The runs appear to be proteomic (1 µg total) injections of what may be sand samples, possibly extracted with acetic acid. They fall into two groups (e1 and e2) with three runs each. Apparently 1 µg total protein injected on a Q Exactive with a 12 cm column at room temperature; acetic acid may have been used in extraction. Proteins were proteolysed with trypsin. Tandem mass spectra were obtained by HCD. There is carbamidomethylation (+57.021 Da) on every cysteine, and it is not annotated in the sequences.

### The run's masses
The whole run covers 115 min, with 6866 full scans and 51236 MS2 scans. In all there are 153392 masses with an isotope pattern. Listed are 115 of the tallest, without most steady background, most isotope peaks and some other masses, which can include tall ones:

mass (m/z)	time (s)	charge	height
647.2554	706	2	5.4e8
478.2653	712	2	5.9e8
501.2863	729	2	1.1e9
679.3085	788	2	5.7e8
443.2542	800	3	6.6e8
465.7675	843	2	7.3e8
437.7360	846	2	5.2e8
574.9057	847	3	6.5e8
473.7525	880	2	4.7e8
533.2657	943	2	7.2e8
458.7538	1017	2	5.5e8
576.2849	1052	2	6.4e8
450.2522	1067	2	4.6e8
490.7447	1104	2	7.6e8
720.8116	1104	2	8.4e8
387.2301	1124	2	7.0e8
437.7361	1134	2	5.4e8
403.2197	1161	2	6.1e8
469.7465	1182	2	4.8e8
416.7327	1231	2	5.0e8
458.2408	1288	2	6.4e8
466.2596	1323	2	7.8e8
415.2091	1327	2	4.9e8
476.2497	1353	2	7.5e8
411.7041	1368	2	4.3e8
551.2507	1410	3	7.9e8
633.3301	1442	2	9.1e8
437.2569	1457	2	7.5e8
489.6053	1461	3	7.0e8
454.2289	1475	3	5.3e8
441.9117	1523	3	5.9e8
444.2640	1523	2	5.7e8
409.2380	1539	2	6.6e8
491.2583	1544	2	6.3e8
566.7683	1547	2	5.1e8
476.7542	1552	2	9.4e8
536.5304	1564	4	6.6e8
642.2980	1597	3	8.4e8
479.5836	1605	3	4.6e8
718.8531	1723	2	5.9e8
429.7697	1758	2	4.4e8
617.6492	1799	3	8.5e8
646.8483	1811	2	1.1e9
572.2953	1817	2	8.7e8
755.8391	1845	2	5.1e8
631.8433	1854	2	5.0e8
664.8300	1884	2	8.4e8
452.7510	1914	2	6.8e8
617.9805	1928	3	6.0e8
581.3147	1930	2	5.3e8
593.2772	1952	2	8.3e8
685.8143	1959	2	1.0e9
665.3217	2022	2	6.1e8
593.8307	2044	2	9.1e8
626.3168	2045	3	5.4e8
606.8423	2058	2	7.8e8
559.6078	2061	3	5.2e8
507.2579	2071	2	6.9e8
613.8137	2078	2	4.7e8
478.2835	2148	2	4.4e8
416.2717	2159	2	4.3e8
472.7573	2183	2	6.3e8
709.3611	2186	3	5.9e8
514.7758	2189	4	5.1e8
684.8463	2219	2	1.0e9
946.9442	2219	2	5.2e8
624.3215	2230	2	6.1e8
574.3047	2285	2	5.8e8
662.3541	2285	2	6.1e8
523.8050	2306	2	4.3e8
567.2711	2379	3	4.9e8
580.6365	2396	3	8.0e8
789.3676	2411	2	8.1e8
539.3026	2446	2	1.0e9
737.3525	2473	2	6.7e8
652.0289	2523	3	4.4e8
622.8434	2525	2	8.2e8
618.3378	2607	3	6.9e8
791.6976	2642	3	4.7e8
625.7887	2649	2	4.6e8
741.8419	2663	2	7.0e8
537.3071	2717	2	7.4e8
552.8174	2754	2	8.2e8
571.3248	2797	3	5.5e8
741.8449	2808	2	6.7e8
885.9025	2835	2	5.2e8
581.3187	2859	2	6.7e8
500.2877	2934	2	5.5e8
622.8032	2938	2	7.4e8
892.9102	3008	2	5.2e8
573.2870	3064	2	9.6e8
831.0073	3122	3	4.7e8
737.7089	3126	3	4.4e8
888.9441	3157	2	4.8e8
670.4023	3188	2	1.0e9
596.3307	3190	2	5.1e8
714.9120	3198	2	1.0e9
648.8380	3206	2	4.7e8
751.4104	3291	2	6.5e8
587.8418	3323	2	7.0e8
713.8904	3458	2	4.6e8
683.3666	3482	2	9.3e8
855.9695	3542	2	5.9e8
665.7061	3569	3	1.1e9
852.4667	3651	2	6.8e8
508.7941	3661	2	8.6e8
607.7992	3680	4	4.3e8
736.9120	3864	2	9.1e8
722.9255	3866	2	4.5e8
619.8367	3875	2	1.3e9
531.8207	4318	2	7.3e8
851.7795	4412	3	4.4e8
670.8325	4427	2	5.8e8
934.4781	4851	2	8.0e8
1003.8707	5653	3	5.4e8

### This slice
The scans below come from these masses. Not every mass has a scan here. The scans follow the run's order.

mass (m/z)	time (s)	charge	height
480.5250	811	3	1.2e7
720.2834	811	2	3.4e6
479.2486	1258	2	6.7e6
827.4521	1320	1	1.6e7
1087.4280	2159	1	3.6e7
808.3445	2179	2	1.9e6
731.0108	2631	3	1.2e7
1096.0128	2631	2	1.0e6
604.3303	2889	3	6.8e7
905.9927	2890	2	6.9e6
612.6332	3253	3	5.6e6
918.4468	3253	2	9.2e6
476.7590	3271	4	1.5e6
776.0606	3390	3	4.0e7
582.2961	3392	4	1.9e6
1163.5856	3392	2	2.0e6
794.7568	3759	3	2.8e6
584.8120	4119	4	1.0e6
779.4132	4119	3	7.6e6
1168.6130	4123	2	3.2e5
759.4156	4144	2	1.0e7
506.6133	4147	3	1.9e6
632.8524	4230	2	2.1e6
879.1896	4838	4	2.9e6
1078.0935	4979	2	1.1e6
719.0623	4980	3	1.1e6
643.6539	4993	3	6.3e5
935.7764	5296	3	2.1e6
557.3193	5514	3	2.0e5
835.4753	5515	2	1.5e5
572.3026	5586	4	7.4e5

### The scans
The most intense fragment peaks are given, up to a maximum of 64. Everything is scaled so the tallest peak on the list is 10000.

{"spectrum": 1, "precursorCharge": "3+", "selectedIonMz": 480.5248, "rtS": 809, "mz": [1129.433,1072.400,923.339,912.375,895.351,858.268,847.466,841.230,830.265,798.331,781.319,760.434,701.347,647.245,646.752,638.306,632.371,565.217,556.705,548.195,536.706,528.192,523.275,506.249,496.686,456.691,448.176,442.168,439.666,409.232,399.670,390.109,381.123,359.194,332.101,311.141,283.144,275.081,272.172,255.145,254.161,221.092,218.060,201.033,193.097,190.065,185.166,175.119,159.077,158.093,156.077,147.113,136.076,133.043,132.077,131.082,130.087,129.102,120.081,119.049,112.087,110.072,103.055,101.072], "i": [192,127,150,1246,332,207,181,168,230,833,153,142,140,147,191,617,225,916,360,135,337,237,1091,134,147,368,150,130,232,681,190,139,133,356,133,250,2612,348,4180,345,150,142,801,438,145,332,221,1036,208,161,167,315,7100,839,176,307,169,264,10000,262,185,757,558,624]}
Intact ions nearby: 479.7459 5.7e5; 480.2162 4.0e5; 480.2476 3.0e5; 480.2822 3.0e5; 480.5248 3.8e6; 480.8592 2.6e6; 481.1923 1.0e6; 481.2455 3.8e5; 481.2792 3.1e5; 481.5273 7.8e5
Sequence: FYGCNCDNHPR (confident)
Peak assignments:
* 110.07 = imm. H
* 112.09 = imm. R-NH3
* 120.08 = imm. F
* 133.04 = imm. C(cam)
* 136.08 = imm. Y
* 158.09 = y1-NH3
* 175.12 = y1
* 190.07 = int(GC-CO)
* 193.10 = int(YG-CO)
* 218.06 = int(GC)
* 221.09 = int(YG)
* 254.16 = y2-H2O
* 255.15 = y2-NH3
* 272.17 = y2
* 275.08 = int(CN)
* 283.14 = a2
* 311.14 = b2
* 332.10 = int(GCN)
* 381.12 = int(YGC)
* 390.11 = int(NCD)
* 399.67 = y6^2
* 409.23 = y3
* 448.18 = y7-NH3^2
* 456.69 = y7^2
* 506.25 = y4-NH3
* 523.28 = y4
* 528.19 = b4
* 536.71 = y8^2
* 556.71 = y9-NH3^2
* 565.22 = y9^2
* 638.31 = y5
* 646.75 = y10^2
* 798.33 = y6
* 895.35 = y7-NH3
* 912.38 = y7
* 1072.40 = y8
* 1129.43 = y9

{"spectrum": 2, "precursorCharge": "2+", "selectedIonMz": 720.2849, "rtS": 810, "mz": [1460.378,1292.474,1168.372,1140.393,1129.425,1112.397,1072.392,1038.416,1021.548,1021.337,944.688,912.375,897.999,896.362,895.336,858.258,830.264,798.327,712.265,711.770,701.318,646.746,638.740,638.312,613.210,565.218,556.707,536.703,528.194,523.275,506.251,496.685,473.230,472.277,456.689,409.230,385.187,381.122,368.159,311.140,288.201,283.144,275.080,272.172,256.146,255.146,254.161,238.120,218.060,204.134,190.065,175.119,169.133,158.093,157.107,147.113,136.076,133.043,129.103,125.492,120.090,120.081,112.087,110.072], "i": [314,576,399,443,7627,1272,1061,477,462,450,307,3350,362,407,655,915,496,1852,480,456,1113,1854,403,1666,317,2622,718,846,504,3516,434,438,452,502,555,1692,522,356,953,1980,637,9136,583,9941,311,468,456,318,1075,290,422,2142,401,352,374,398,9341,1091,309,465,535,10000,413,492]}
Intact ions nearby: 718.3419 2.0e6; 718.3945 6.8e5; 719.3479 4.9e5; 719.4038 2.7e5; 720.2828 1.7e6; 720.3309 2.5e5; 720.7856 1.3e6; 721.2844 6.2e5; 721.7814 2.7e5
The same neutral mass as scan 1, in a different charge state and at about the same time. Shared peaks include scan 1's y6, y7, y7^2, y8, y8^2, y9, y9^2 and y10^2.
Sequence: FYGCNCDNHPR (confident)
Peak assignments:
* 110.07 = imm. H
* 112.09 = imm. R-NH3
* 120.08 = imm. F
* 133.04 = imm. C(cam)
* 136.08 = imm. Y
* 157.11 = y1-H2O
* 158.09 = y1-NH3
* 175.12 = y1
* 190.07 = int(GC-CO)
* 218.06 = int(GC)
* 254.16 = y2-H2O
* 255.15 = y2-NH3
* 272.17 = y2
* 275.08 = int(CN)
* 283.14 = a2
* 311.14 = b2
* 368.16 = b3
* 381.12 = int(YGC)
* 409.23 = y3
* 456.69 = y7^2
* 506.25 = y4-NH3
* 523.28 = y4
* 528.19 = b4
* 536.70 = y8^2
* 556.71 = y9-NH3^2
* 565.22 = y9^2
* 638.31 = y5
* 646.75 = y10^2
* 711.77 = parent-NH3^2
* 712.27 = parent-NH3^2+i
* 798.33 = y6
* 895.34 = y7-NH3
* 912.38 = y7
* 1072.39 = y8
* 1112.40 = y9-NH3
* 1129.43 = y9
* 1140.39 = a9
* 1168.37 = b9
* 1292.47 = y10

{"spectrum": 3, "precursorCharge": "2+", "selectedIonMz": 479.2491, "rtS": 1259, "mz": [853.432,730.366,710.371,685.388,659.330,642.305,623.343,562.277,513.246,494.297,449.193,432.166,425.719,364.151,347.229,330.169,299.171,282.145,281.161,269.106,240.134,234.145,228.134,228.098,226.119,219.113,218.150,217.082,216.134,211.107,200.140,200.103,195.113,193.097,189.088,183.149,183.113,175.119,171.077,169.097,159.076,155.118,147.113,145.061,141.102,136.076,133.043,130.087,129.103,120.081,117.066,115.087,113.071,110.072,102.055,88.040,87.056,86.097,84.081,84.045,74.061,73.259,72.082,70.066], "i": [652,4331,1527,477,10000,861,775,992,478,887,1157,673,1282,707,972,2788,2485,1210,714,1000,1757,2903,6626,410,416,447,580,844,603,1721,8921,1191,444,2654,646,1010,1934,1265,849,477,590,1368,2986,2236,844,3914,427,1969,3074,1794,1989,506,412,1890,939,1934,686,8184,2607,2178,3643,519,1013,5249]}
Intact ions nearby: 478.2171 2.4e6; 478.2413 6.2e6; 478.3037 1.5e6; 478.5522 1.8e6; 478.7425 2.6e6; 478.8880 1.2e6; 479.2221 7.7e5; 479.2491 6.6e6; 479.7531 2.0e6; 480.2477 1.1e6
Sequence: NLAPLCNR (probable)
Peak assignments:
* 70.07 = imm. P
* 86.10 = imm. L/I
* 87.06 = a1
* 133.04 = imm. C(cam)
* 141.10 = int(AP-CO)
* 169.10 = int(AP)
* 175.12 = y1
* 200.14 = a2
* 211.11 = b2-NH3
* 228.13 = b2
* 281.16 = b3-H2O
* 282.15 = b3-NH3
* 299.17 = b3
* 330.17 = y5^2
* 432.17 = y3-NH3
* 449.19 = y3
* 562.28 = y4
* 642.31 = y5-NH3
* 659.33 = y5
* 730.37 = y6

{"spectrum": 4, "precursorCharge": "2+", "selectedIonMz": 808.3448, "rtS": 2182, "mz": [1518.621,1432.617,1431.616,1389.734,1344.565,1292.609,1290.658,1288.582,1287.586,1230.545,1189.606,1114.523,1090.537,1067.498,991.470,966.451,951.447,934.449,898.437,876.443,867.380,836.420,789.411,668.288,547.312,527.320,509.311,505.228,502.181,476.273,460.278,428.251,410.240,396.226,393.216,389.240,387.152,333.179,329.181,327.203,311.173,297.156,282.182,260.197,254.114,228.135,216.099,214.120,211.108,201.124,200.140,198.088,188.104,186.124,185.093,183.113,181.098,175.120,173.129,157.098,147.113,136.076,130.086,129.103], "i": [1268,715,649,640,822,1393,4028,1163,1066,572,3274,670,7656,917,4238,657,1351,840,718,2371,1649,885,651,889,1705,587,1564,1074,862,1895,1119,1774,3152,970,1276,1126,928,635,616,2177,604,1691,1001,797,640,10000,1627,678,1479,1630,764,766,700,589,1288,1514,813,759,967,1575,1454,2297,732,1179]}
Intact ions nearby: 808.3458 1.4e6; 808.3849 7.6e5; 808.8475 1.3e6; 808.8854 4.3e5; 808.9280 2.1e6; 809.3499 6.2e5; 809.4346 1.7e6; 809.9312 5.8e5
Sequence: PSSDDYDCSISELK (confident)
Peak assignments:
* 129.10 = y1-H2O
* 130.09 = y1-NH3
* 136.08 = imm. Y
* 147.11 = y1
* 157.10 = a2
* 185.09 = b2
* 254.11 = b3-H2O
* 260.20 = y2
* 387.15 = b4
* 389.24 = y3
* 476.27 = y4
* 502.18 = b5
* 836.42 = y7
* 951.45 = y8
* 1344.57 = y11
* 1518.62 = y13
Looks chimeric with: LNVTVVDSNQSALEK (2+, m/z 808.93): b2 228.14, b3 327.20, b4 428.25, y4 460.28, b5 527.32, y5 547.31, y7 789.41, y8 876.44, y9 991.47, y10 1090.54, y11 1189.61, y12 1290.66, y13 1389.73

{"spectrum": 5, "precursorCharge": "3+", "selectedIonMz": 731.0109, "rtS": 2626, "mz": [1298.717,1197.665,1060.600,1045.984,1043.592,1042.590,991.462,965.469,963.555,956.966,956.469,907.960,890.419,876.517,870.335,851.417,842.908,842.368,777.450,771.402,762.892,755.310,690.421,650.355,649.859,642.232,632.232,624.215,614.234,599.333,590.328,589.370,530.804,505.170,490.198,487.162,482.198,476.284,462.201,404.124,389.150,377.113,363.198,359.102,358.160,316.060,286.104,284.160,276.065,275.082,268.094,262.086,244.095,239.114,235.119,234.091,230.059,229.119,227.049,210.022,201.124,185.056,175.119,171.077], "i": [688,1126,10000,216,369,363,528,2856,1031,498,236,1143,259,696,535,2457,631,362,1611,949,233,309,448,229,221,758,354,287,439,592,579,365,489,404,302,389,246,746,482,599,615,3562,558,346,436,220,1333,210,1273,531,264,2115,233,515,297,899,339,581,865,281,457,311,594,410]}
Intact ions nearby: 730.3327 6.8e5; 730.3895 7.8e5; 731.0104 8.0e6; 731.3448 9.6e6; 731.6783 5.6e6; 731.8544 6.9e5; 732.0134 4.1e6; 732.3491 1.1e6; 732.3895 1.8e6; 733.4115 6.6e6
Sequence: TCDICNETHPSVSTILSTR (confident)
Peak assignments:
* 175.12 = y1
* 201.12 = int(LS)
* 229.12 = int(DI)
* 234.09 = a2
* 235.12 = int(HP)
* 239.11 = int(TH)
* 244.10 = int(NE)
* 262.09 = b2
* 275.08 = int(CN)
* 276.07 = int(CD)
* 284.16 = int(PSV)
* 359.10 = b3-H2O
* 363.20 = y3
* 377.11 = b3
* 389.15 = int(CDI)
* 404.12 = int(CNE)
* 462.20 = a4
* 476.28 = y4
* 482.20 = int(NETH)
* 490.20 = b4
* 505.17 = int(CNET)
* 530.80 = y10^2
* 589.37 = y5
* 590.33 = y11-H2O^2
* 599.33 = y11^2
* 649.86 = y12^2
* 650.36 = y12^2+i
* 690.42 = y6
* 762.89 = y14-NH3^2
* 771.40 = y14^2
* 777.45 = y7
* 842.91 = y15-NH3^2
* 851.42 = y15^2
* 876.52 = y8
* 907.96 = y16^2
* 956.47 = y17-H2O^2
* 956.97 = y17-NH3^2
* 963.56 = y9
* 965.47 = y17^2
* 1042.59 = y10-H2O
* 1043.59 = y10-H2O+i
* 1060.60 = y10
* 1197.67 = y11
* 1298.72 = y12

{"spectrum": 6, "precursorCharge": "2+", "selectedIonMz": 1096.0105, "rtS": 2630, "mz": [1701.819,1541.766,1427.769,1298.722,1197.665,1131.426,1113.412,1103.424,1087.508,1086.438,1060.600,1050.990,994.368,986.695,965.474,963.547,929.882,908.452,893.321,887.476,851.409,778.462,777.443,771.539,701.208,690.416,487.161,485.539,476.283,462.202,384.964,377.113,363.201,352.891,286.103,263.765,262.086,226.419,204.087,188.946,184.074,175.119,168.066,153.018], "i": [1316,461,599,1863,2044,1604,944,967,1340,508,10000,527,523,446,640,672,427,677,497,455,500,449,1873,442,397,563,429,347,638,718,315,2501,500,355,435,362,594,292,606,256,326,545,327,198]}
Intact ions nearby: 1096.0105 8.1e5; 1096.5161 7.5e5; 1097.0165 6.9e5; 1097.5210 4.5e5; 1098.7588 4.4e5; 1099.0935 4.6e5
The same neutral mass as scan 5, in a different charge state and at about the same time. Shared peaks include scan 5's y6, y7, y9, y10, y11, y12, y15^2 and y17^2.
Sequence: TCDICNETHPSVSTILSTR (confident)
Peak assignments:
* 175.12 = y1
* 262.09 = b2
* 363.20 = y3
* 377.11 = b3
* 476.28 = y4
* 690.42 = y6
* 777.44 = y7
* 851.41 = y15^2
* 893.32 = b7
* 963.55 = y9
* 965.47 = y17^2
* 994.37 = b8
* 1060.60 = y10
* 1087.51 = parent-NH3^2
* 1103.42 = a9
* 1113.41 = b9-H2O
* 1131.43 = b9
* 1197.67 = y11
* 1298.72 = y12
* 1427.77 = y13
* 1541.77 = y14
* 1701.82 = y15

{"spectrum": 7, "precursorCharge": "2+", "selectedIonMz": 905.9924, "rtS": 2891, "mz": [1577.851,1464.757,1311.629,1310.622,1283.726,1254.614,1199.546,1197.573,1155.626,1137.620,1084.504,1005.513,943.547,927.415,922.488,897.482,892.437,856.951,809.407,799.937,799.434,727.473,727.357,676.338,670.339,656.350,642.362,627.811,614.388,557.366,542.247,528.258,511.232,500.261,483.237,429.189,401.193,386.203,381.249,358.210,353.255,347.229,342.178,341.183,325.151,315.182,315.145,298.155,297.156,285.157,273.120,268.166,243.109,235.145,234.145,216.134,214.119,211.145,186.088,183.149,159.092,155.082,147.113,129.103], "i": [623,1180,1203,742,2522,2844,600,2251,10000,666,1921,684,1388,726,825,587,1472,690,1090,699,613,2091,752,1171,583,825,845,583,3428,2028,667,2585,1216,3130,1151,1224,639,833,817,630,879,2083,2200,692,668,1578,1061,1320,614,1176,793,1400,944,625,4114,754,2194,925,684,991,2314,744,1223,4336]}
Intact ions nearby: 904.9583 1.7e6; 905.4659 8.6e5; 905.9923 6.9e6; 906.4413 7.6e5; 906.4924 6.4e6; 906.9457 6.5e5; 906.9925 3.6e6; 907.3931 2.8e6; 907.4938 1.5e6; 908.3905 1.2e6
Sequence: VNAGWKPDTDIGPLISK (confident)
Peak assignments:
* 129.10 = y1-H2O
* 147.11 = y1
* 155.08 = int(GP)
* 159.09 = imm. W
* 183.15 = int(PL-CO)
* 186.09 = int(NA)
* 211.15 = int(PL)
* 214.12 = b2
* 216.13 = y2-H2O
* 234.15 = y2
* 243.11 = int(NAG)
* 268.17 = int(IGP)
* 285.16 = b3
* 315.15 = int(AGW)
* 315.18 = int(WK)
* 325.15 = b4-NH3
* 341.18 = int(KPD)
* 342.18 = b4
* 347.23 = y3
* 381.25 = int(IGPL)
* 429.19 = int(NAGW)
* 500.26 = a5
* 511.23 = b5-NH3
* 528.26 = b5
* 542.25 = int(PDTDI)
* 557.37 = y5
* 614.39 = y6
* 627.81 = b12^2
* 642.36 = y12^2
* 656.35 = b6
* 676.34 = b13^2
* 727.47 = y7
* 799.43 = y15^2
* 799.94 = y15^2+i
* 897.48 = parent-NH3^2
* 943.55 = y9
* 1084.50 = b10
* 1137.62 = y11-H2O
* 1155.63 = y11
* 1254.61 = b12
* 1283.73 = y12
* 1464.76 = b14

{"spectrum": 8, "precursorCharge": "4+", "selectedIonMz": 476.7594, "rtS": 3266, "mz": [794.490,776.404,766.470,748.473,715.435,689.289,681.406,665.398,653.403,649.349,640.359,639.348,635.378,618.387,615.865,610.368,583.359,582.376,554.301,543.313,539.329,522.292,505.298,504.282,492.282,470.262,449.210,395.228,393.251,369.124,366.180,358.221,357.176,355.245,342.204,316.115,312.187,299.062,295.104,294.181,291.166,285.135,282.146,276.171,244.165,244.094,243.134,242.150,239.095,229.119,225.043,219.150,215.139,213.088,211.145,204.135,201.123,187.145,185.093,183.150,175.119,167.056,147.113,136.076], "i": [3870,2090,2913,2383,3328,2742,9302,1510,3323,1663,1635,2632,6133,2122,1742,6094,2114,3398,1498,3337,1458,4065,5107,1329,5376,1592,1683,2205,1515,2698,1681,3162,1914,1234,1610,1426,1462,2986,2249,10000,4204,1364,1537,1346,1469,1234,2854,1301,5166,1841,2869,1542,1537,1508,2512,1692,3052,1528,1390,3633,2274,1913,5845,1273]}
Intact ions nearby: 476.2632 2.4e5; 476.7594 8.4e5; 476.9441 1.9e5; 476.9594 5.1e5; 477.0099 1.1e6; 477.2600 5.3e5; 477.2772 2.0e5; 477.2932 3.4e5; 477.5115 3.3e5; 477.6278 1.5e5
Sequence: LQDIHPDPLVHFPTFK (confident)
Peak assignments:
* 147.11 = y1
* 242.15 = b2
* 276.17 = y2-H2O
* 294.18 = y2
* 357.18 = b3
* 366.18 = int(DIH)
* 395.23 = y3
* 470.26 = b4
* 492.28 = y4
* 543.31 = y9^2
* 639.35 = y5
* 649.35 = y11^2
* 776.40 = y6
Looks chimeric with: VVRPSAALLEVFK (3+, m/z 476.96): b3 355.25, y3 393.25, y4 522.29, b5 539.33, b6 610.37, y5 635.38, b7 681.41, b8 794.49

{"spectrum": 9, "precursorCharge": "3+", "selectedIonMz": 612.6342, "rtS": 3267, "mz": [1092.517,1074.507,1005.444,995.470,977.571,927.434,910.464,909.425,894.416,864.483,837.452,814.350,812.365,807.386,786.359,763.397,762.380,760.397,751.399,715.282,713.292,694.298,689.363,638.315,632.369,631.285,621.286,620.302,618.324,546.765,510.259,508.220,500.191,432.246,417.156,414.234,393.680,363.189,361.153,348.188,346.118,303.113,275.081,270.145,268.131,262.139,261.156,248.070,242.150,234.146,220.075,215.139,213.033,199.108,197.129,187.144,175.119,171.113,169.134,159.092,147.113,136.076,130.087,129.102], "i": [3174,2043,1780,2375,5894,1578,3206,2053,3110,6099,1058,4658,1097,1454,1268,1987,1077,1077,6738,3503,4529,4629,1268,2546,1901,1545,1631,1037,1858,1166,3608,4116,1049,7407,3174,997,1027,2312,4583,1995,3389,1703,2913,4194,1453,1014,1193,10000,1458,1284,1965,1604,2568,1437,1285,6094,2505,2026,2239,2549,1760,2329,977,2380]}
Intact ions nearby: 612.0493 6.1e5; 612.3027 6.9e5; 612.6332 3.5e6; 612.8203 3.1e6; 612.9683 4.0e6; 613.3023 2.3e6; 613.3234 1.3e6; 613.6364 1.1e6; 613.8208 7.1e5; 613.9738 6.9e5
Sequence: TINCAAIPTSLWCSNK (confident)
Peak assignments:
* 129.10 = y1-H2O
* 130.09 = y1-NH3
* 147.11 = y1
* 159.09 = imm. W
* 187.14 = a2
* 197.13 = b2-H2O
* 215.14 = b2
* 261.16 = y2
* 303.11 = int(CAA)
* 346.12 = int(NCA)
* 348.19 = y3
* 417.16 = int(NCAA)
* 508.22 = y4
* 546.77 = y9^2
* 631.29 = b6
* 694.30 = y5
* 807.39 = y6
* 894.42 = y7
* 995.47 = y8
* 1074.51 = y9-H2O
* 1092.52 = y9

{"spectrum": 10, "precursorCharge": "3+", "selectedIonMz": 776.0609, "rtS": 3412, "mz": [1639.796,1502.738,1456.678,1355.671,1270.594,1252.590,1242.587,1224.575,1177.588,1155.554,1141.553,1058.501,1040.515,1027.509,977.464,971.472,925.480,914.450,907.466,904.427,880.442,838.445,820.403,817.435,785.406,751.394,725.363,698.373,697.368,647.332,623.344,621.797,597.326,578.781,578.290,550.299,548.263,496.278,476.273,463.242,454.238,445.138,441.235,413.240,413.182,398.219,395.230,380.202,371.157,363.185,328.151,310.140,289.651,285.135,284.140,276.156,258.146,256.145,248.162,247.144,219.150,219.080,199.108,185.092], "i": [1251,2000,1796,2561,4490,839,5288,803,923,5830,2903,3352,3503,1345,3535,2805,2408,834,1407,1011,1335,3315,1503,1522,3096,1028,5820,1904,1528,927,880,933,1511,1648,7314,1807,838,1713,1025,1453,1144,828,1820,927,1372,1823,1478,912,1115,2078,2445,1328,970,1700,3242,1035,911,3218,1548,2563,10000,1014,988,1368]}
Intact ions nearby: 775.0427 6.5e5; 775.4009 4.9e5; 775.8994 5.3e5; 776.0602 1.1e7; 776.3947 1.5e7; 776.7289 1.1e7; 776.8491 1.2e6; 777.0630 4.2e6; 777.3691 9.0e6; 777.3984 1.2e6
Sequence: VFPTEIHFISPSGESTTTFTK (confident)
Peak assignments:
* 185.09 = int(SP)
* 199.11 = int(PT)
* 219.15 = a2
* 247.14 = b2
* 248.16 = y2
* 285.14 = int(HF)
* 310.14 = int(PTE-H2O)
* 328.15 = int(PTE)
* 371.16 = int(PSGE)
* 395.23 = y3
* 398.22 = int(IHF)
* 441.24 = int(PTEI)
* 496.28 = y4
* 578.29 = int(PTEIH)
* 597.33 = y5
* 621.80 = y12^2
* 698.37 = y6
* 725.36 = int(PTEIHF)
* 785.41 = y7
* 820.40 = y15^2
* 914.45 = y8
* 971.47 = y9
* 1040.52 = y19^2
* 1058.50 = y10
* 1155.55 = y11
* 1224.58 = y12-H2O
* 1242.59 = y12
* 1355.67 = y13
* 1502.74 = y14
* 1639.80 = y15

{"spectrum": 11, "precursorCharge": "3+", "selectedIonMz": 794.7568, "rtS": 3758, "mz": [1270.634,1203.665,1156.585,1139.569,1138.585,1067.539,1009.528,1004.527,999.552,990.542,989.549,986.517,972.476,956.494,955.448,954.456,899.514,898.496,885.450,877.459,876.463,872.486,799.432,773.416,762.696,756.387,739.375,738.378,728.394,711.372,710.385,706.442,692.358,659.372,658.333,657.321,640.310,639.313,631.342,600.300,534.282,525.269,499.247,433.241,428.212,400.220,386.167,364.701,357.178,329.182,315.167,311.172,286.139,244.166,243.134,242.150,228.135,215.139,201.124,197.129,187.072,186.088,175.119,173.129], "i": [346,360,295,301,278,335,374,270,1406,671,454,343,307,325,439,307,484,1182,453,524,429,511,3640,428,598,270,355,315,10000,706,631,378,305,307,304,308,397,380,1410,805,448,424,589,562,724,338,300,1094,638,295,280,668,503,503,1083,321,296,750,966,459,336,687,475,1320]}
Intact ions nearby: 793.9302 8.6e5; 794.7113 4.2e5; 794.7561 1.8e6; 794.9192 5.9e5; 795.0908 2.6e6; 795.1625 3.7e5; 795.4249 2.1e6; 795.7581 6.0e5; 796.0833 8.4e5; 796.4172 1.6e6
Sequence: LENAAGTVESLANLTVAPPTTQGK (confident)
Peak assignments:
* 173.13 = int(TV-CO)
* 186.09 = int(NA)
* 201.12 = int(TV)
* 215.14 = a2
* 228.14 = int(NL)
* 243.13 = b2
* 315.17 = y3-NH3
* 329.18 = a3
* 357.18 = b3
* 364.70 = y7^2
* 386.17 = int(ENAA)
* 400.22 = y8^2
* 428.21 = b4
* 433.24 = y4
* 499.25 = b5
* 525.27 = int(PPTTQ)
* 534.28 = y5
* 631.34 = y6
* 639.31 = b7-H2O
* 657.32 = b7
* 710.39 = y7-H2O
* 711.37 = y7-NH3
* 728.39 = y7
* 738.38 = b8-H2O
* 756.39 = b8
* 799.43 = y8
* 898.50 = y9
* 954.46 = b10-H2O
* 955.45 = b10-NH3
* 999.55 = y10
* 1067.54 = b11-H2O
* 1138.59 = b12-H2O
* 1139.57 = b12-NH3
* 1156.59 = b12
* 1270.63 = b13

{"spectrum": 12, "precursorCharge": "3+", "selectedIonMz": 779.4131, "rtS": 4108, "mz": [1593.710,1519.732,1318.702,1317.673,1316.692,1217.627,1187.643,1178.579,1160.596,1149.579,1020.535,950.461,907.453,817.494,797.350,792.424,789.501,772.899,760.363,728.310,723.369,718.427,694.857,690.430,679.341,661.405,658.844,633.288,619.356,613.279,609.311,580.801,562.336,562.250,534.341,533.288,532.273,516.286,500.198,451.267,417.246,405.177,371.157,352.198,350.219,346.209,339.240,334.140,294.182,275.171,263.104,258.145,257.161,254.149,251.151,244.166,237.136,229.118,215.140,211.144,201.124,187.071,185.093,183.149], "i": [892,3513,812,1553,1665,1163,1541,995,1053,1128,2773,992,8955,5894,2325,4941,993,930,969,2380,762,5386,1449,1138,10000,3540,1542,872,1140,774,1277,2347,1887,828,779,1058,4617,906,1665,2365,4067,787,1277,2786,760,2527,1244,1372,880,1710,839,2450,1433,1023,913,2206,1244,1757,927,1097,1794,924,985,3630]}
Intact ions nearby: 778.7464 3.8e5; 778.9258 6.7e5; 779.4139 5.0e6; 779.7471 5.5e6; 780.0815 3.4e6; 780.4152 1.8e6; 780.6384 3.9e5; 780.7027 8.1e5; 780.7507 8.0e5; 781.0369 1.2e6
Sequence: VGPITLHVPSGEELDIFDAAQK (confident)
Peak assignments:
* 183.15 = int(PI-CO)
* 185.09 = int(PS)
* 187.07 = int(GE)
* 201.12 = int(LD-CO)
* 211.14 = int(PI)
* 215.14 = int(IT)
* 229.12 = int(LD)
* 237.14 = int(HV)
* 251.15 = int(LH)
* 254.15 = b3
* 257.16 = y2-H2O
* 258.15 = y2-NH3
* 263.10 = int(FD)
* 275.17 = y2
* 334.14 = int(FDA)
* 346.21 = y3
* 350.22 = int(LHV)
* 352.20 = int(TLH)
* 371.16 = int(PSGE)
* 405.18 = int(FDAA)
* 417.25 = y4
* 451.27 = int(TLHV)
* 500.20 = int(PSGEE)
* 532.27 = y5
* 562.34 = int(PITLH)
* 613.28 = int(PSGEEL)
* 658.84 = b13^2
* 661.41 = int(PITLHV)
* 679.34 = y6
* 690.43 = a7
* 718.43 = b7
* 760.36 = y14^2
* 772.90 = b15^2
* 789.50 = a8
* 792.42 = y7
* 817.49 = b8
* 907.45 = y8
* 1020.54 = y9
* 1149.58 = y10
* 1187.64 = b12
* 1316.69 = b13
* 1519.73 = y14

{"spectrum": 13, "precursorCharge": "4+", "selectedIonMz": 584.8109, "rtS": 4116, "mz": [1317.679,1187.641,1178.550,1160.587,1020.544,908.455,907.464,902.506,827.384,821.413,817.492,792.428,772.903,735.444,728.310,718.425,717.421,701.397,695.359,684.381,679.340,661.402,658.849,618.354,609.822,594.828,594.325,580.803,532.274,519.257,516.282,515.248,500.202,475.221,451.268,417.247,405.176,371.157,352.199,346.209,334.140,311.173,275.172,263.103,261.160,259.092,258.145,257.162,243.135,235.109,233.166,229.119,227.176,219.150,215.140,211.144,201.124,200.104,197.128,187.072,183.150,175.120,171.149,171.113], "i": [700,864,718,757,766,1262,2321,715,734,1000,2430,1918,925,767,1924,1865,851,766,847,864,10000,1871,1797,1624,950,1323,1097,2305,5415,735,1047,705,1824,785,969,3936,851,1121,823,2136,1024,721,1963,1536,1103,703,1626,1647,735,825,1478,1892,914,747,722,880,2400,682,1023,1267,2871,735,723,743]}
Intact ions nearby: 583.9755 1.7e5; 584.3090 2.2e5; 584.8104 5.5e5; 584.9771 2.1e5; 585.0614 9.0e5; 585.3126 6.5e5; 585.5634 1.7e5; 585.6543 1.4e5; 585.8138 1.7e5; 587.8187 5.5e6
Same neutral mass as scan 12, in a different charge state and at about the same time. Shared peaks include scan 12's y2, y3, y4, y5, y6, y7, y8 and y9.
Sequence: VGPITLHVPSGEELDIFDAAQK (confident)
Peak assignments:
* 183.15 = int(PI-CO)
* 187.07 = int(GE)
* 197.13 = int(VP)
* 200.10 = int(AQ)
* 201.12 = int(LD-CO)
* 211.14 = int(PI)
* 215.14 = int(IT)
* 229.12 = int(LD)
* 233.17 = int(IF-CO)
* 235.11 = int(FD-CO)
* 243.14 = int(EL)
* 257.16 = y2-H2O
* 258.15 = y2-NH3
* 259.09 = int(EE)
* 261.16 = int(IF)
* 263.10 = int(FD)
* 275.17 = y2
* 334.14 = int(FDA)
* 346.21 = y3
* 352.20 = int(TLH)
* 371.16 = int(PSGE)
* 405.18 = int(FDAA)
* 417.25 = y4
* 451.27 = int(TLHV)
* 500.20 = int(PSGEE)
* 515.25 = y5-NH3
* 532.27 = y5
* 594.33 = b12^2
* 594.83 = b12^2+i
* 658.85 = b13^2
* 661.40 = int(PITLHV)
* 679.34 = y6
* 718.43 = b7
* 772.90 = b15^2
* 792.43 = y7
* 817.49 = b8
* 907.46 = y8
* 1020.54 = y9
* 1187.64 = b12

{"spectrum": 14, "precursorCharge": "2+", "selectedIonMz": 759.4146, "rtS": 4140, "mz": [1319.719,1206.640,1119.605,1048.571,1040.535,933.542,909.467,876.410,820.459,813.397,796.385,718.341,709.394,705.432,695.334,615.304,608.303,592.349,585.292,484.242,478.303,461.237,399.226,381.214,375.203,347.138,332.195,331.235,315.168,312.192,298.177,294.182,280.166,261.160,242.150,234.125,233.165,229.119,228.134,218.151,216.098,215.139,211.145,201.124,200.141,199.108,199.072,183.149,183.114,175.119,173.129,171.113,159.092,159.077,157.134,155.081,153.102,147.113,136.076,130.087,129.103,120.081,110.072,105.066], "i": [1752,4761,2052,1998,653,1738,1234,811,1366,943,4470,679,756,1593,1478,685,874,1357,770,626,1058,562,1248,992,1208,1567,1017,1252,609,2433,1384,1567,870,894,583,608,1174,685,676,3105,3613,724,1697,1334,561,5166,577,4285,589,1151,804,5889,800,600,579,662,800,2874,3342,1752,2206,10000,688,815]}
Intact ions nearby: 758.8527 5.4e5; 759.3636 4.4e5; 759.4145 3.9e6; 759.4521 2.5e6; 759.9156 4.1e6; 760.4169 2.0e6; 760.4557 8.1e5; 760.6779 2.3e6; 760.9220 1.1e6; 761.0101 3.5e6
Sequence: TPLSADLDLNFLAK (confident)
Peak assignments:
* 120.08 = imm. F
* 129.10 = y1-H2O
* 130.09 = y1-NH3
* 147.11 = y1
* 159.08 = int(SA)
* 171.11 = a2
* 183.15 = int(PL-CO)
* 199.11 = b2
* 200.14 = y2-H2O
* 201.12 = y2-NH3
* 211.15 = int(PL)
* 218.15 = y2
* 228.13 = int(LN)
* 229.12 = int(DL)
* 233.17 = int(FL-CO)
* 261.16 = int(FL)
* 280.17 = int(PLS-H2O)
* 294.18 = b3-H2O
* 298.18 = int(PLS)
* 312.19 = b3
* 331.24 = y3
* 332.20 = int(FLA)
* 375.20 = int(LNF)
* 381.21 = b4-H2O
* 399.23 = b4
* 478.30 = y4
* 484.24 = int(PLSAD)
* 585.29 = b6
* 592.35 = y5
* 705.43 = y6
* 813.40 = b8
* 820.46 = y7
* 933.54 = y8
* 1040.54 = b10
* 1048.57 = y9
* 1119.61 = y10
* 1206.64 = y11
* 1319.72 = y12

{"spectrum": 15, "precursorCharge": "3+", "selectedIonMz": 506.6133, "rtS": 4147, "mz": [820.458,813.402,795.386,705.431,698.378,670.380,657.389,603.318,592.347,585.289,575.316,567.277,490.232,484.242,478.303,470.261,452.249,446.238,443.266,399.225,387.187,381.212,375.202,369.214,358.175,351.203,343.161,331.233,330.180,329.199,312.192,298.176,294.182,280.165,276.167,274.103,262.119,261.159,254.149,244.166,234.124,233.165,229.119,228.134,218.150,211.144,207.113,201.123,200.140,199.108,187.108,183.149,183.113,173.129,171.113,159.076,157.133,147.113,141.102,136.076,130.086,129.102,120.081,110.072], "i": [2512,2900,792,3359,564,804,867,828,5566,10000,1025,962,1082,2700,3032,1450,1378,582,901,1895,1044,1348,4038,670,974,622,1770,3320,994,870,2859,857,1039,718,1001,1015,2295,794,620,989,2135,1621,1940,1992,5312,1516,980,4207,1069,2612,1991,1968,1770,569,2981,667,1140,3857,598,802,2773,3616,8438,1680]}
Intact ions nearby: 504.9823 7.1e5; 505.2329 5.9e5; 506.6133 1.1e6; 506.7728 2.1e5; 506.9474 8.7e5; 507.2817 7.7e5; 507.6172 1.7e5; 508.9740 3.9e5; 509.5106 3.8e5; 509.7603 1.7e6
The same neutral mass as scan 14, in a different charge state and at about the same time. Shared peaks include that scan's b8, y1, y2, y3, y4, y5, y6 and y7.
Sequence: TPLSADLDLNFLAK (confident)
Peak assignments:
* 120.08 = imm. F
* 129.10 = y1-H2O
* 130.09 = y1-NH3
* 147.11 = y1
* 159.08 = int(SA)
* 171.11 = a2
* 183.15 = int(PL-CO)
* 199.11 = b2
* 200.14 = y2-H2O
* 201.12 = y2-NH3
* 211.14 = int(PL)
* 218.15 = y2
* 228.13 = int(LN)
* 229.12 = int(DL)
* 233.17 = int(FL-CO)
* 234.12 = int(NF-CO)
* 261.16 = int(FL)
* 262.12 = int(NF)
* 274.10 = int(SAD)
* 280.17 = int(PLS-H2O)
* 294.18 = b3-H2O
* 298.18 = int(PLS)
* 312.19 = b3
* 331.23 = y3
* 343.16 = int(DLN)
* 369.21 = int(PLSA)
* 375.20 = int(LNF)
* 381.21 = b4-H2O
* 387.19 = int(LSAD)
* 399.23 = b4
* 446.24 = int(NFLA)
* 452.25 = b5-H2O
* 470.26 = b5
* 478.30 = y4
* 484.24 = int(PLSAD)
* 490.23 = int(DLNF)
* 567.28 = b6-H2O
* 575.32 = y5-NH3
* 585.29 = b6
* 592.35 = y5
* 670.38 = a7
* 698.38 = b7
* 705.43 = y6
* 795.39 = b8-H2O
* 813.40 = b8
* 820.46 = y7

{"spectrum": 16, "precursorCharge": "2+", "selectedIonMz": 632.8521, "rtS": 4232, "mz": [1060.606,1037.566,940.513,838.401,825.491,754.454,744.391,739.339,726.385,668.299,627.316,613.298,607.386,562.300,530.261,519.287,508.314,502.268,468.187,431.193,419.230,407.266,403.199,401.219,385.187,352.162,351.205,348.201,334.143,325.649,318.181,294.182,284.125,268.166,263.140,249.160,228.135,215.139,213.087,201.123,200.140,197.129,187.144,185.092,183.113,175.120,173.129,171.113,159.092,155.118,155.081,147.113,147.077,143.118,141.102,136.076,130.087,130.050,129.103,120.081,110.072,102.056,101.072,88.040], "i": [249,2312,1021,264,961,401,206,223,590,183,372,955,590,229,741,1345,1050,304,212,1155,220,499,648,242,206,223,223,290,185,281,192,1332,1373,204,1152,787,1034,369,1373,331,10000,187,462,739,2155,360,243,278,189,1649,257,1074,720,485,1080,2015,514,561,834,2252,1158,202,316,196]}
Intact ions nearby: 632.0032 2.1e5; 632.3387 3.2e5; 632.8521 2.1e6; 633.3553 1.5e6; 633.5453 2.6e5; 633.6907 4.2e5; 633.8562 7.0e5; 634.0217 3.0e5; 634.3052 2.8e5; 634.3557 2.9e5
Sequence: NIPDAFVTIFK (confident)
Peak assignments:
* 88.04 = imm. D
* 120.08 = imm. F
* 129.10 = y1-H2O
* 130.09 = y1-NH3
* 147.11 = y1
* 173.13 = int(VT-CO)
* 183.11 = int(VT-H2O)
* 185.09 = int(PD-CO)
* 187.14 = int(TI-CO)
* 197.13 = int(TI-H2O)
* 200.14 = a2
* 201.12 = int(VT)
* 213.09 = int(PD)
* 215.14 = int(TI)
* 228.14 = b2
* 284.13 = int(PDA)
* 294.18 = y2
* 318.18 = int(AFV)
* 334.14 = int(DAF)
* 407.27 = y3
* 419.23 = int(AFVT)
* 431.19 = int(PDAF)
* 508.31 = y4
* 519.29 = y9^2
* 530.26 = int(PDAFV)
* 607.39 = y5
* 754.45 = y6
* 825.49 = y7
* 940.51 = y8
* 1037.57 = y9
Looks chimeric with: HADGSISAVPGLTLDISLQ (3+, m/z 632.00): y1 147.08, b5 468.19, b7 668.30, b8 739.34, b9 838.40

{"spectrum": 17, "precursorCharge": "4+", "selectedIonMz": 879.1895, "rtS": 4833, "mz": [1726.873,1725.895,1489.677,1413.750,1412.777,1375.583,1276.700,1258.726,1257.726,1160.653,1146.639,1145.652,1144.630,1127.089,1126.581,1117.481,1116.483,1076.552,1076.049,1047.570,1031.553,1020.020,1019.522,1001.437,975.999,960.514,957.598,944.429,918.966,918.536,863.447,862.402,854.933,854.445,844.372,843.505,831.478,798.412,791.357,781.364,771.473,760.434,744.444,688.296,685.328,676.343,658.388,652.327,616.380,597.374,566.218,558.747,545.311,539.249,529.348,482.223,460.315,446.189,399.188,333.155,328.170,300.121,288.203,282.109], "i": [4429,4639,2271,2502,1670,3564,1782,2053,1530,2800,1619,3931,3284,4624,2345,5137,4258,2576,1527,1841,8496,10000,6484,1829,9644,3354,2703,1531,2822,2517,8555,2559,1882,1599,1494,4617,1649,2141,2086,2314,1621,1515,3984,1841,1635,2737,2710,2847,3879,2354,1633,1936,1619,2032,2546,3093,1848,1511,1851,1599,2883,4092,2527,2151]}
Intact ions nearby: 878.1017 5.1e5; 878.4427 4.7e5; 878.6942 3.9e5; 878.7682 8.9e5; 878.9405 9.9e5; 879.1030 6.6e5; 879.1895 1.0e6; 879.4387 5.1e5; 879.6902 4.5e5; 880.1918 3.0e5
Sequence: MTIAGTTDAPSDVTLSPQPTDHDIEFILQEIR via the M+2 peak (confident)
Peak assignments:
* 282.11 = int(PSD-H2O)
* 288.20 = y2
* 300.12 = int(PSD)
* 328.17 = b3-H2O
* 399.19 = int(PSDV)
* 539.25 = int(PQPTD)
* 545.31 = y4
* 566.22 = int(PTDHD)
* 658.39 = y5
* 676.34 = b7
* 771.47 = y6
* 791.36 = b8
* 844.37 = b9-H2O
* 854.45 = y14-H2O^2
* 854.93 = y14-NH3^2
* 862.40 = b9
* 863.45 = y14^2
* 918.54 = y7
* 918.97 = y15-NH3^2
* 976.00 = y16^2
* 1019.52 = y17^2
* 1020.02 = y17^2+i
* 1047.57 = y8
* 1076.05 = y18^2
* 1076.55 = y18^2+i
* 1126.58 = y19^2
* 1127.09 = y19^2+i
* 1160.65 = y9
* 1412.78 = y11
* 1725.90 = y14

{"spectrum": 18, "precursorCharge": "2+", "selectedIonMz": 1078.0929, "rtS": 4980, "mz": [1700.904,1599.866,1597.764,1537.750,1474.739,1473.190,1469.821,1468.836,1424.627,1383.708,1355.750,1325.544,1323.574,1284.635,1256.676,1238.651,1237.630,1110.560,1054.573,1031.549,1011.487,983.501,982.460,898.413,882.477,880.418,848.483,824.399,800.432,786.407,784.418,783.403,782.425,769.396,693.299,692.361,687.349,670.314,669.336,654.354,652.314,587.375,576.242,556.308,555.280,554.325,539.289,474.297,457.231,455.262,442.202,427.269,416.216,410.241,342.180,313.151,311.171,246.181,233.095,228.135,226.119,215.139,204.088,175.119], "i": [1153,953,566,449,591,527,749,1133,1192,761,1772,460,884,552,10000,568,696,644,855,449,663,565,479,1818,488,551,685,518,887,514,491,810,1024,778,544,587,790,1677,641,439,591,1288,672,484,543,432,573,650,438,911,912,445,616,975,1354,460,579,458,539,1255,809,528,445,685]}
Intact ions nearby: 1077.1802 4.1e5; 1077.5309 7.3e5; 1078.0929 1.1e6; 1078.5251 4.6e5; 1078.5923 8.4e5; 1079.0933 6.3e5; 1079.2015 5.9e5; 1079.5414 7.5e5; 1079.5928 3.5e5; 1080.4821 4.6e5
Sequence: GGINLTMLVPQSELDLDLVK (confident)
Peak assignments:
* 215.14 = int(LT)
* 226.12 = int(PQ)
* 228.14 = b3
* 233.10 = int(TM)
* 246.18 = y2
* 313.15 = int(PQS)
* 342.18 = b4
* 427.27 = a5
* 455.26 = b5
* 457.23 = int(LDLD)
* 474.30 = y4
* 539.29 = b6-NH3
* 555.28 = int(PQSEL)
* 556.31 = b6
* 587.38 = y5
* 669.34 = b7-H2O
* 670.31 = b7-NH3
* 687.35 = b7
* 782.43 = b8-H2O
* 783.40 = b8-NH3
* 800.43 = b8
* 882.48 = b9-NH3
* 1031.55 = y9
* 1238.65 = y11-H2O
* 1256.68 = y11
* 1355.75 = y12
* 1468.84 = y13
* 1599.87 = y14
* 1700.90 = y15

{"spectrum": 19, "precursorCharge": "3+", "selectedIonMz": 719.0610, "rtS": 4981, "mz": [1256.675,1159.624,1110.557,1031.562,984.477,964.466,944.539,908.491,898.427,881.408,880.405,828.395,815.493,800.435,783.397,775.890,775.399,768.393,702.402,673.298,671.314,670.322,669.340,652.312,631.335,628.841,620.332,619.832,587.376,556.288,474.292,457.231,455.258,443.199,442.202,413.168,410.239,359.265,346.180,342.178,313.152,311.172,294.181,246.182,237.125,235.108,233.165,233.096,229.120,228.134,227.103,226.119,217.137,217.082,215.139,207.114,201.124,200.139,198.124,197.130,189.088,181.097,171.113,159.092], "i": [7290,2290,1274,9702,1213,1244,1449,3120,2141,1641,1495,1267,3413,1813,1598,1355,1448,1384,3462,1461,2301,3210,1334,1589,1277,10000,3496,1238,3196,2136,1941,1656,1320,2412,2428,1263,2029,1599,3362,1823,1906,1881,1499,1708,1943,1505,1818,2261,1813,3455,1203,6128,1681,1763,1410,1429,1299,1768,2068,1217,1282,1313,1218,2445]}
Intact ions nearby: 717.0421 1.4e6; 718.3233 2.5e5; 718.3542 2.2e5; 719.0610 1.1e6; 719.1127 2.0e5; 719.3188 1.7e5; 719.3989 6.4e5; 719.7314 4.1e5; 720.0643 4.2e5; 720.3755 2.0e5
Same neutral mass as scan 18, at another charge and at about the same time. The peaks in common include scan 18's b4, b5, b8, y2, y4, y5, y9 and y11.
Sequence: GGINLTMLVPQSELDLDLVK (confident)
Peak assignments:
* 171.11 = int(GI)
* 189.09 = int(SE-CO)
* 197.13 = int(VP)
* 198.12 = int(PQ-CO)
* 200.14 = a3
* 201.12 = int(LD-CO)
* 215.14 = int(LT)
* 217.08 = int(SE)
* 226.12 = int(PQ)
* 228.13 = b3
* 229.12 = int(LD)
* 233.10 = int(TM)
* 246.18 = y2
* 313.15 = int(PQS)
* 342.18 = b4
* 346.18 = int(LTM)
* 359.27 = y3
* 455.26 = b5
* 457.23 = int(LDLD)
* 474.29 = y4
* 587.38 = y5
* 619.83 = y11-H2O^2
* 620.33 = y11-NH3^2
* 628.84 = y11^2
* 669.34 = b7-H2O
* 670.32 = b7-NH3
* 702.40 = y6
* 800.44 = b8
* 815.49 = y7
* 944.54 = y8
* 1031.56 = y9
* 1159.62 = y10
* 1256.68 = y11

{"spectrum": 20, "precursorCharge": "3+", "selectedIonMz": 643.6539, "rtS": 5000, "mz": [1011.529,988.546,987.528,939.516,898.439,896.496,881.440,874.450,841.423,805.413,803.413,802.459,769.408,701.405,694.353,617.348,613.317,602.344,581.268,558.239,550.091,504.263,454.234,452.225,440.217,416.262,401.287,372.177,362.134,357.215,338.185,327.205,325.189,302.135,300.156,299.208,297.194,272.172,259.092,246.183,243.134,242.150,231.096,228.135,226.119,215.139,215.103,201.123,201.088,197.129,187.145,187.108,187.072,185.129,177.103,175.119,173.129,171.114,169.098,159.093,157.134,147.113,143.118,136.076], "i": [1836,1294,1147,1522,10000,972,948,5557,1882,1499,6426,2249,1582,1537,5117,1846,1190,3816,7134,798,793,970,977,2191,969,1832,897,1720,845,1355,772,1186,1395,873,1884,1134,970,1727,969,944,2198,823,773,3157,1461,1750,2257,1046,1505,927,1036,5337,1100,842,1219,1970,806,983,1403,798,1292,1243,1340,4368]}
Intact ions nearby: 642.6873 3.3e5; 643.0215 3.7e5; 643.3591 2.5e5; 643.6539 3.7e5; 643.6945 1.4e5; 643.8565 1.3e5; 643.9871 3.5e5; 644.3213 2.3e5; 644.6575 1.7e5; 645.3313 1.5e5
Sequence: DVGPAVESYIGFIENYR (confident)
Peak assignments:
* 136.08 = imm. Y
* 175.12 = y1
* 187.11 = a2
* 215.10 = b2
* 226.12 = int(GPA)
* 300.16 = int(AVE)
* 325.19 = int(VGPA)
* 338.19 = y2
* 440.22 = b5
* 452.23 = y3
* 581.27 = y4
* 694.35 = y5
* 841.42 = y6
* 898.44 = y7
* 1011.53 = y8
Looks chimeric with: GGLVEIEAVAIAGEIEEVK (3+, m/z 642.69): y1 147.11, b3 228.14, y2 246.18, b4 327.21, y5 617.35, b8 769.41, y7 803.41, y8 874.45, b10 939.52

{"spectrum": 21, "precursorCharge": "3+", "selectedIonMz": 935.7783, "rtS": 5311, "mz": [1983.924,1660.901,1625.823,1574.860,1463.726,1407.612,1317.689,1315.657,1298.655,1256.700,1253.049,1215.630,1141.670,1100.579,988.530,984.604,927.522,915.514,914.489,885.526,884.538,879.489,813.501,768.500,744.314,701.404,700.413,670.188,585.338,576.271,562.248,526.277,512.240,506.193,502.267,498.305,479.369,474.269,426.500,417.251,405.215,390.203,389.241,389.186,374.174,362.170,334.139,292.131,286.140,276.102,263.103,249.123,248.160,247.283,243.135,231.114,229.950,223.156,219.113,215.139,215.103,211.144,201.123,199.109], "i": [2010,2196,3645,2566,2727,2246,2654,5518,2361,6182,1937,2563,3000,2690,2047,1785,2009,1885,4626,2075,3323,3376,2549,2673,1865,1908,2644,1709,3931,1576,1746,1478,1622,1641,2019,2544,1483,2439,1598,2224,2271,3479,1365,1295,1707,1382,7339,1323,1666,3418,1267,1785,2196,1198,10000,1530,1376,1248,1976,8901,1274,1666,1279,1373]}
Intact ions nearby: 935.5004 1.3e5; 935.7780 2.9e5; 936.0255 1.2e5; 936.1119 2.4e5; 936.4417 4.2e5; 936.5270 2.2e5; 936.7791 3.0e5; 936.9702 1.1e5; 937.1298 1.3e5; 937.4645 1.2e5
Sequence: none found

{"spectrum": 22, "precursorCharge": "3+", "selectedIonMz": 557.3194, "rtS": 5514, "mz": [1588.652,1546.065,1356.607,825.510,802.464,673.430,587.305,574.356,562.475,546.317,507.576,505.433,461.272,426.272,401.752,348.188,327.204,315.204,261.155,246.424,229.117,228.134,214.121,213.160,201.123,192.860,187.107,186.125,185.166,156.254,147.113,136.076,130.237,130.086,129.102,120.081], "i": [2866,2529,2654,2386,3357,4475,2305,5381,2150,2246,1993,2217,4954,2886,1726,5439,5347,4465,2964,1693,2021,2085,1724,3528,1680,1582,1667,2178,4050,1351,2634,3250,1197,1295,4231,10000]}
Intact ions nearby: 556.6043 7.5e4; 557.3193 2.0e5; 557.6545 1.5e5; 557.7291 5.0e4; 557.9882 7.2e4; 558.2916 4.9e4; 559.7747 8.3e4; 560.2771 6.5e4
Sequence: VLNVVDDIEVLLSNK (confident)
Peak assignments:
* 129.10 = y1-H2O
* 130.09 = y1-NH3
* 147.11 = y1
* 185.17 = a2
* 186.13 = int(NV-CO)
* 201.12 = int(LS)
* 213.16 = b2
* 214.12 = int(NV)
* 228.13 = int(LN)
* 229.12 = int(DI)
* 261.16 = y2
* 327.20 = b3
* 348.19 = y3
* 426.27 = b4
* 461.27 = y4
* 574.36 = y5
* 673.43 = y6
* 802.46 = y7

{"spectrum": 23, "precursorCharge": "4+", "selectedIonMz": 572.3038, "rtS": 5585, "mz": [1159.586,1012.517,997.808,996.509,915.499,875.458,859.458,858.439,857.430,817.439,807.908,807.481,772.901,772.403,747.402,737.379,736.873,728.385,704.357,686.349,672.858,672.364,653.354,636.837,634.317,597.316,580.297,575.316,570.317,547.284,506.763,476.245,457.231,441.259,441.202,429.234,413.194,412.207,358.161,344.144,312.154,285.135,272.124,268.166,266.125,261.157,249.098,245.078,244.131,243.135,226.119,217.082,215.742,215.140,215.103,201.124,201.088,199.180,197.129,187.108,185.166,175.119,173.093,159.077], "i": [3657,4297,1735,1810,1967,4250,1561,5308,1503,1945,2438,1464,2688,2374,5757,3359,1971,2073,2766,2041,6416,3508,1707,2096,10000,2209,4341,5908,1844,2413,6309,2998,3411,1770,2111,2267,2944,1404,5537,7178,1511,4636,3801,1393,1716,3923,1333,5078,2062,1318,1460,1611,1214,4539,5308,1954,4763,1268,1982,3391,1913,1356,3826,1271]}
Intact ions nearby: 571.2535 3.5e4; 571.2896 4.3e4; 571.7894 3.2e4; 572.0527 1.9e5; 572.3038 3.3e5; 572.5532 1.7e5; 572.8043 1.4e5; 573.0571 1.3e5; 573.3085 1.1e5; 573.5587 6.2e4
Sequence: unidentified

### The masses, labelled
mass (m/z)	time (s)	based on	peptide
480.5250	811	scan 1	FYGCNCDNHPR
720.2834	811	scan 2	FYGCNCDNHPR
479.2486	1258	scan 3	NLAPLCNR
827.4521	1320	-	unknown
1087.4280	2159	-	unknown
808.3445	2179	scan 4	PSSDDYDCSISELK
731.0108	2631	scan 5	TCDICNETHPSVSTILSTR
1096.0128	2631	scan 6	TCDICNETHPSVSTILSTR
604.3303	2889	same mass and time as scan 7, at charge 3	VNAGWKPDTDIGPLISK
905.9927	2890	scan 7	VNAGWKPDTDIGPLISK
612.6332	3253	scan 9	TINCAAIPTSLWCSNK
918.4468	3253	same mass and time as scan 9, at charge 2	TINCAAIPTSLWCSNK
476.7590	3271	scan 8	LQDIHPDPLVHFPTFK
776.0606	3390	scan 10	VFPTEIHFISPSGESTTTFTK
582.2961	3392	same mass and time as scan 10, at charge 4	VFPTEIHFISPSGESTTTFTK
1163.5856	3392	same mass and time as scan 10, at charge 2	VFPTEIHFISPSGESTTTFTK
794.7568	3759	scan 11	LENAAGTVESLANLTVAPPTTQGK
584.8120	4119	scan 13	VGPITLHVPSGEELDIFDAAQK
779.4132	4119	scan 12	VGPITLHVPSGEELDIFDAAQK
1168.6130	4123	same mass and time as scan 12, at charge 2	VGPITLHVPSGEELDIFDAAQK
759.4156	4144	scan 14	TPLSADLDLNFLAK
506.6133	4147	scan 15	TPLSADLDLNFLAK
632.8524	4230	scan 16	NIPDAFVTIFK
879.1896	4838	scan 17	MTIAGTTDAPSDVTLSPQPTDHDIEFILQEIR via the M+2 peak
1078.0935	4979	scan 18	GGINLTMLVPQSELDLDLVK
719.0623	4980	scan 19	GGINLTMLVPQSELDLDLVK
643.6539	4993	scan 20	DVGPAVESYIGFIENYR
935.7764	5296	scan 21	unknown
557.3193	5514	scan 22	VLNVVDDIEVLLSNK
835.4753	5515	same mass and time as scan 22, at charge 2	VLNVVDDIEVLLSNK
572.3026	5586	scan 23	unknown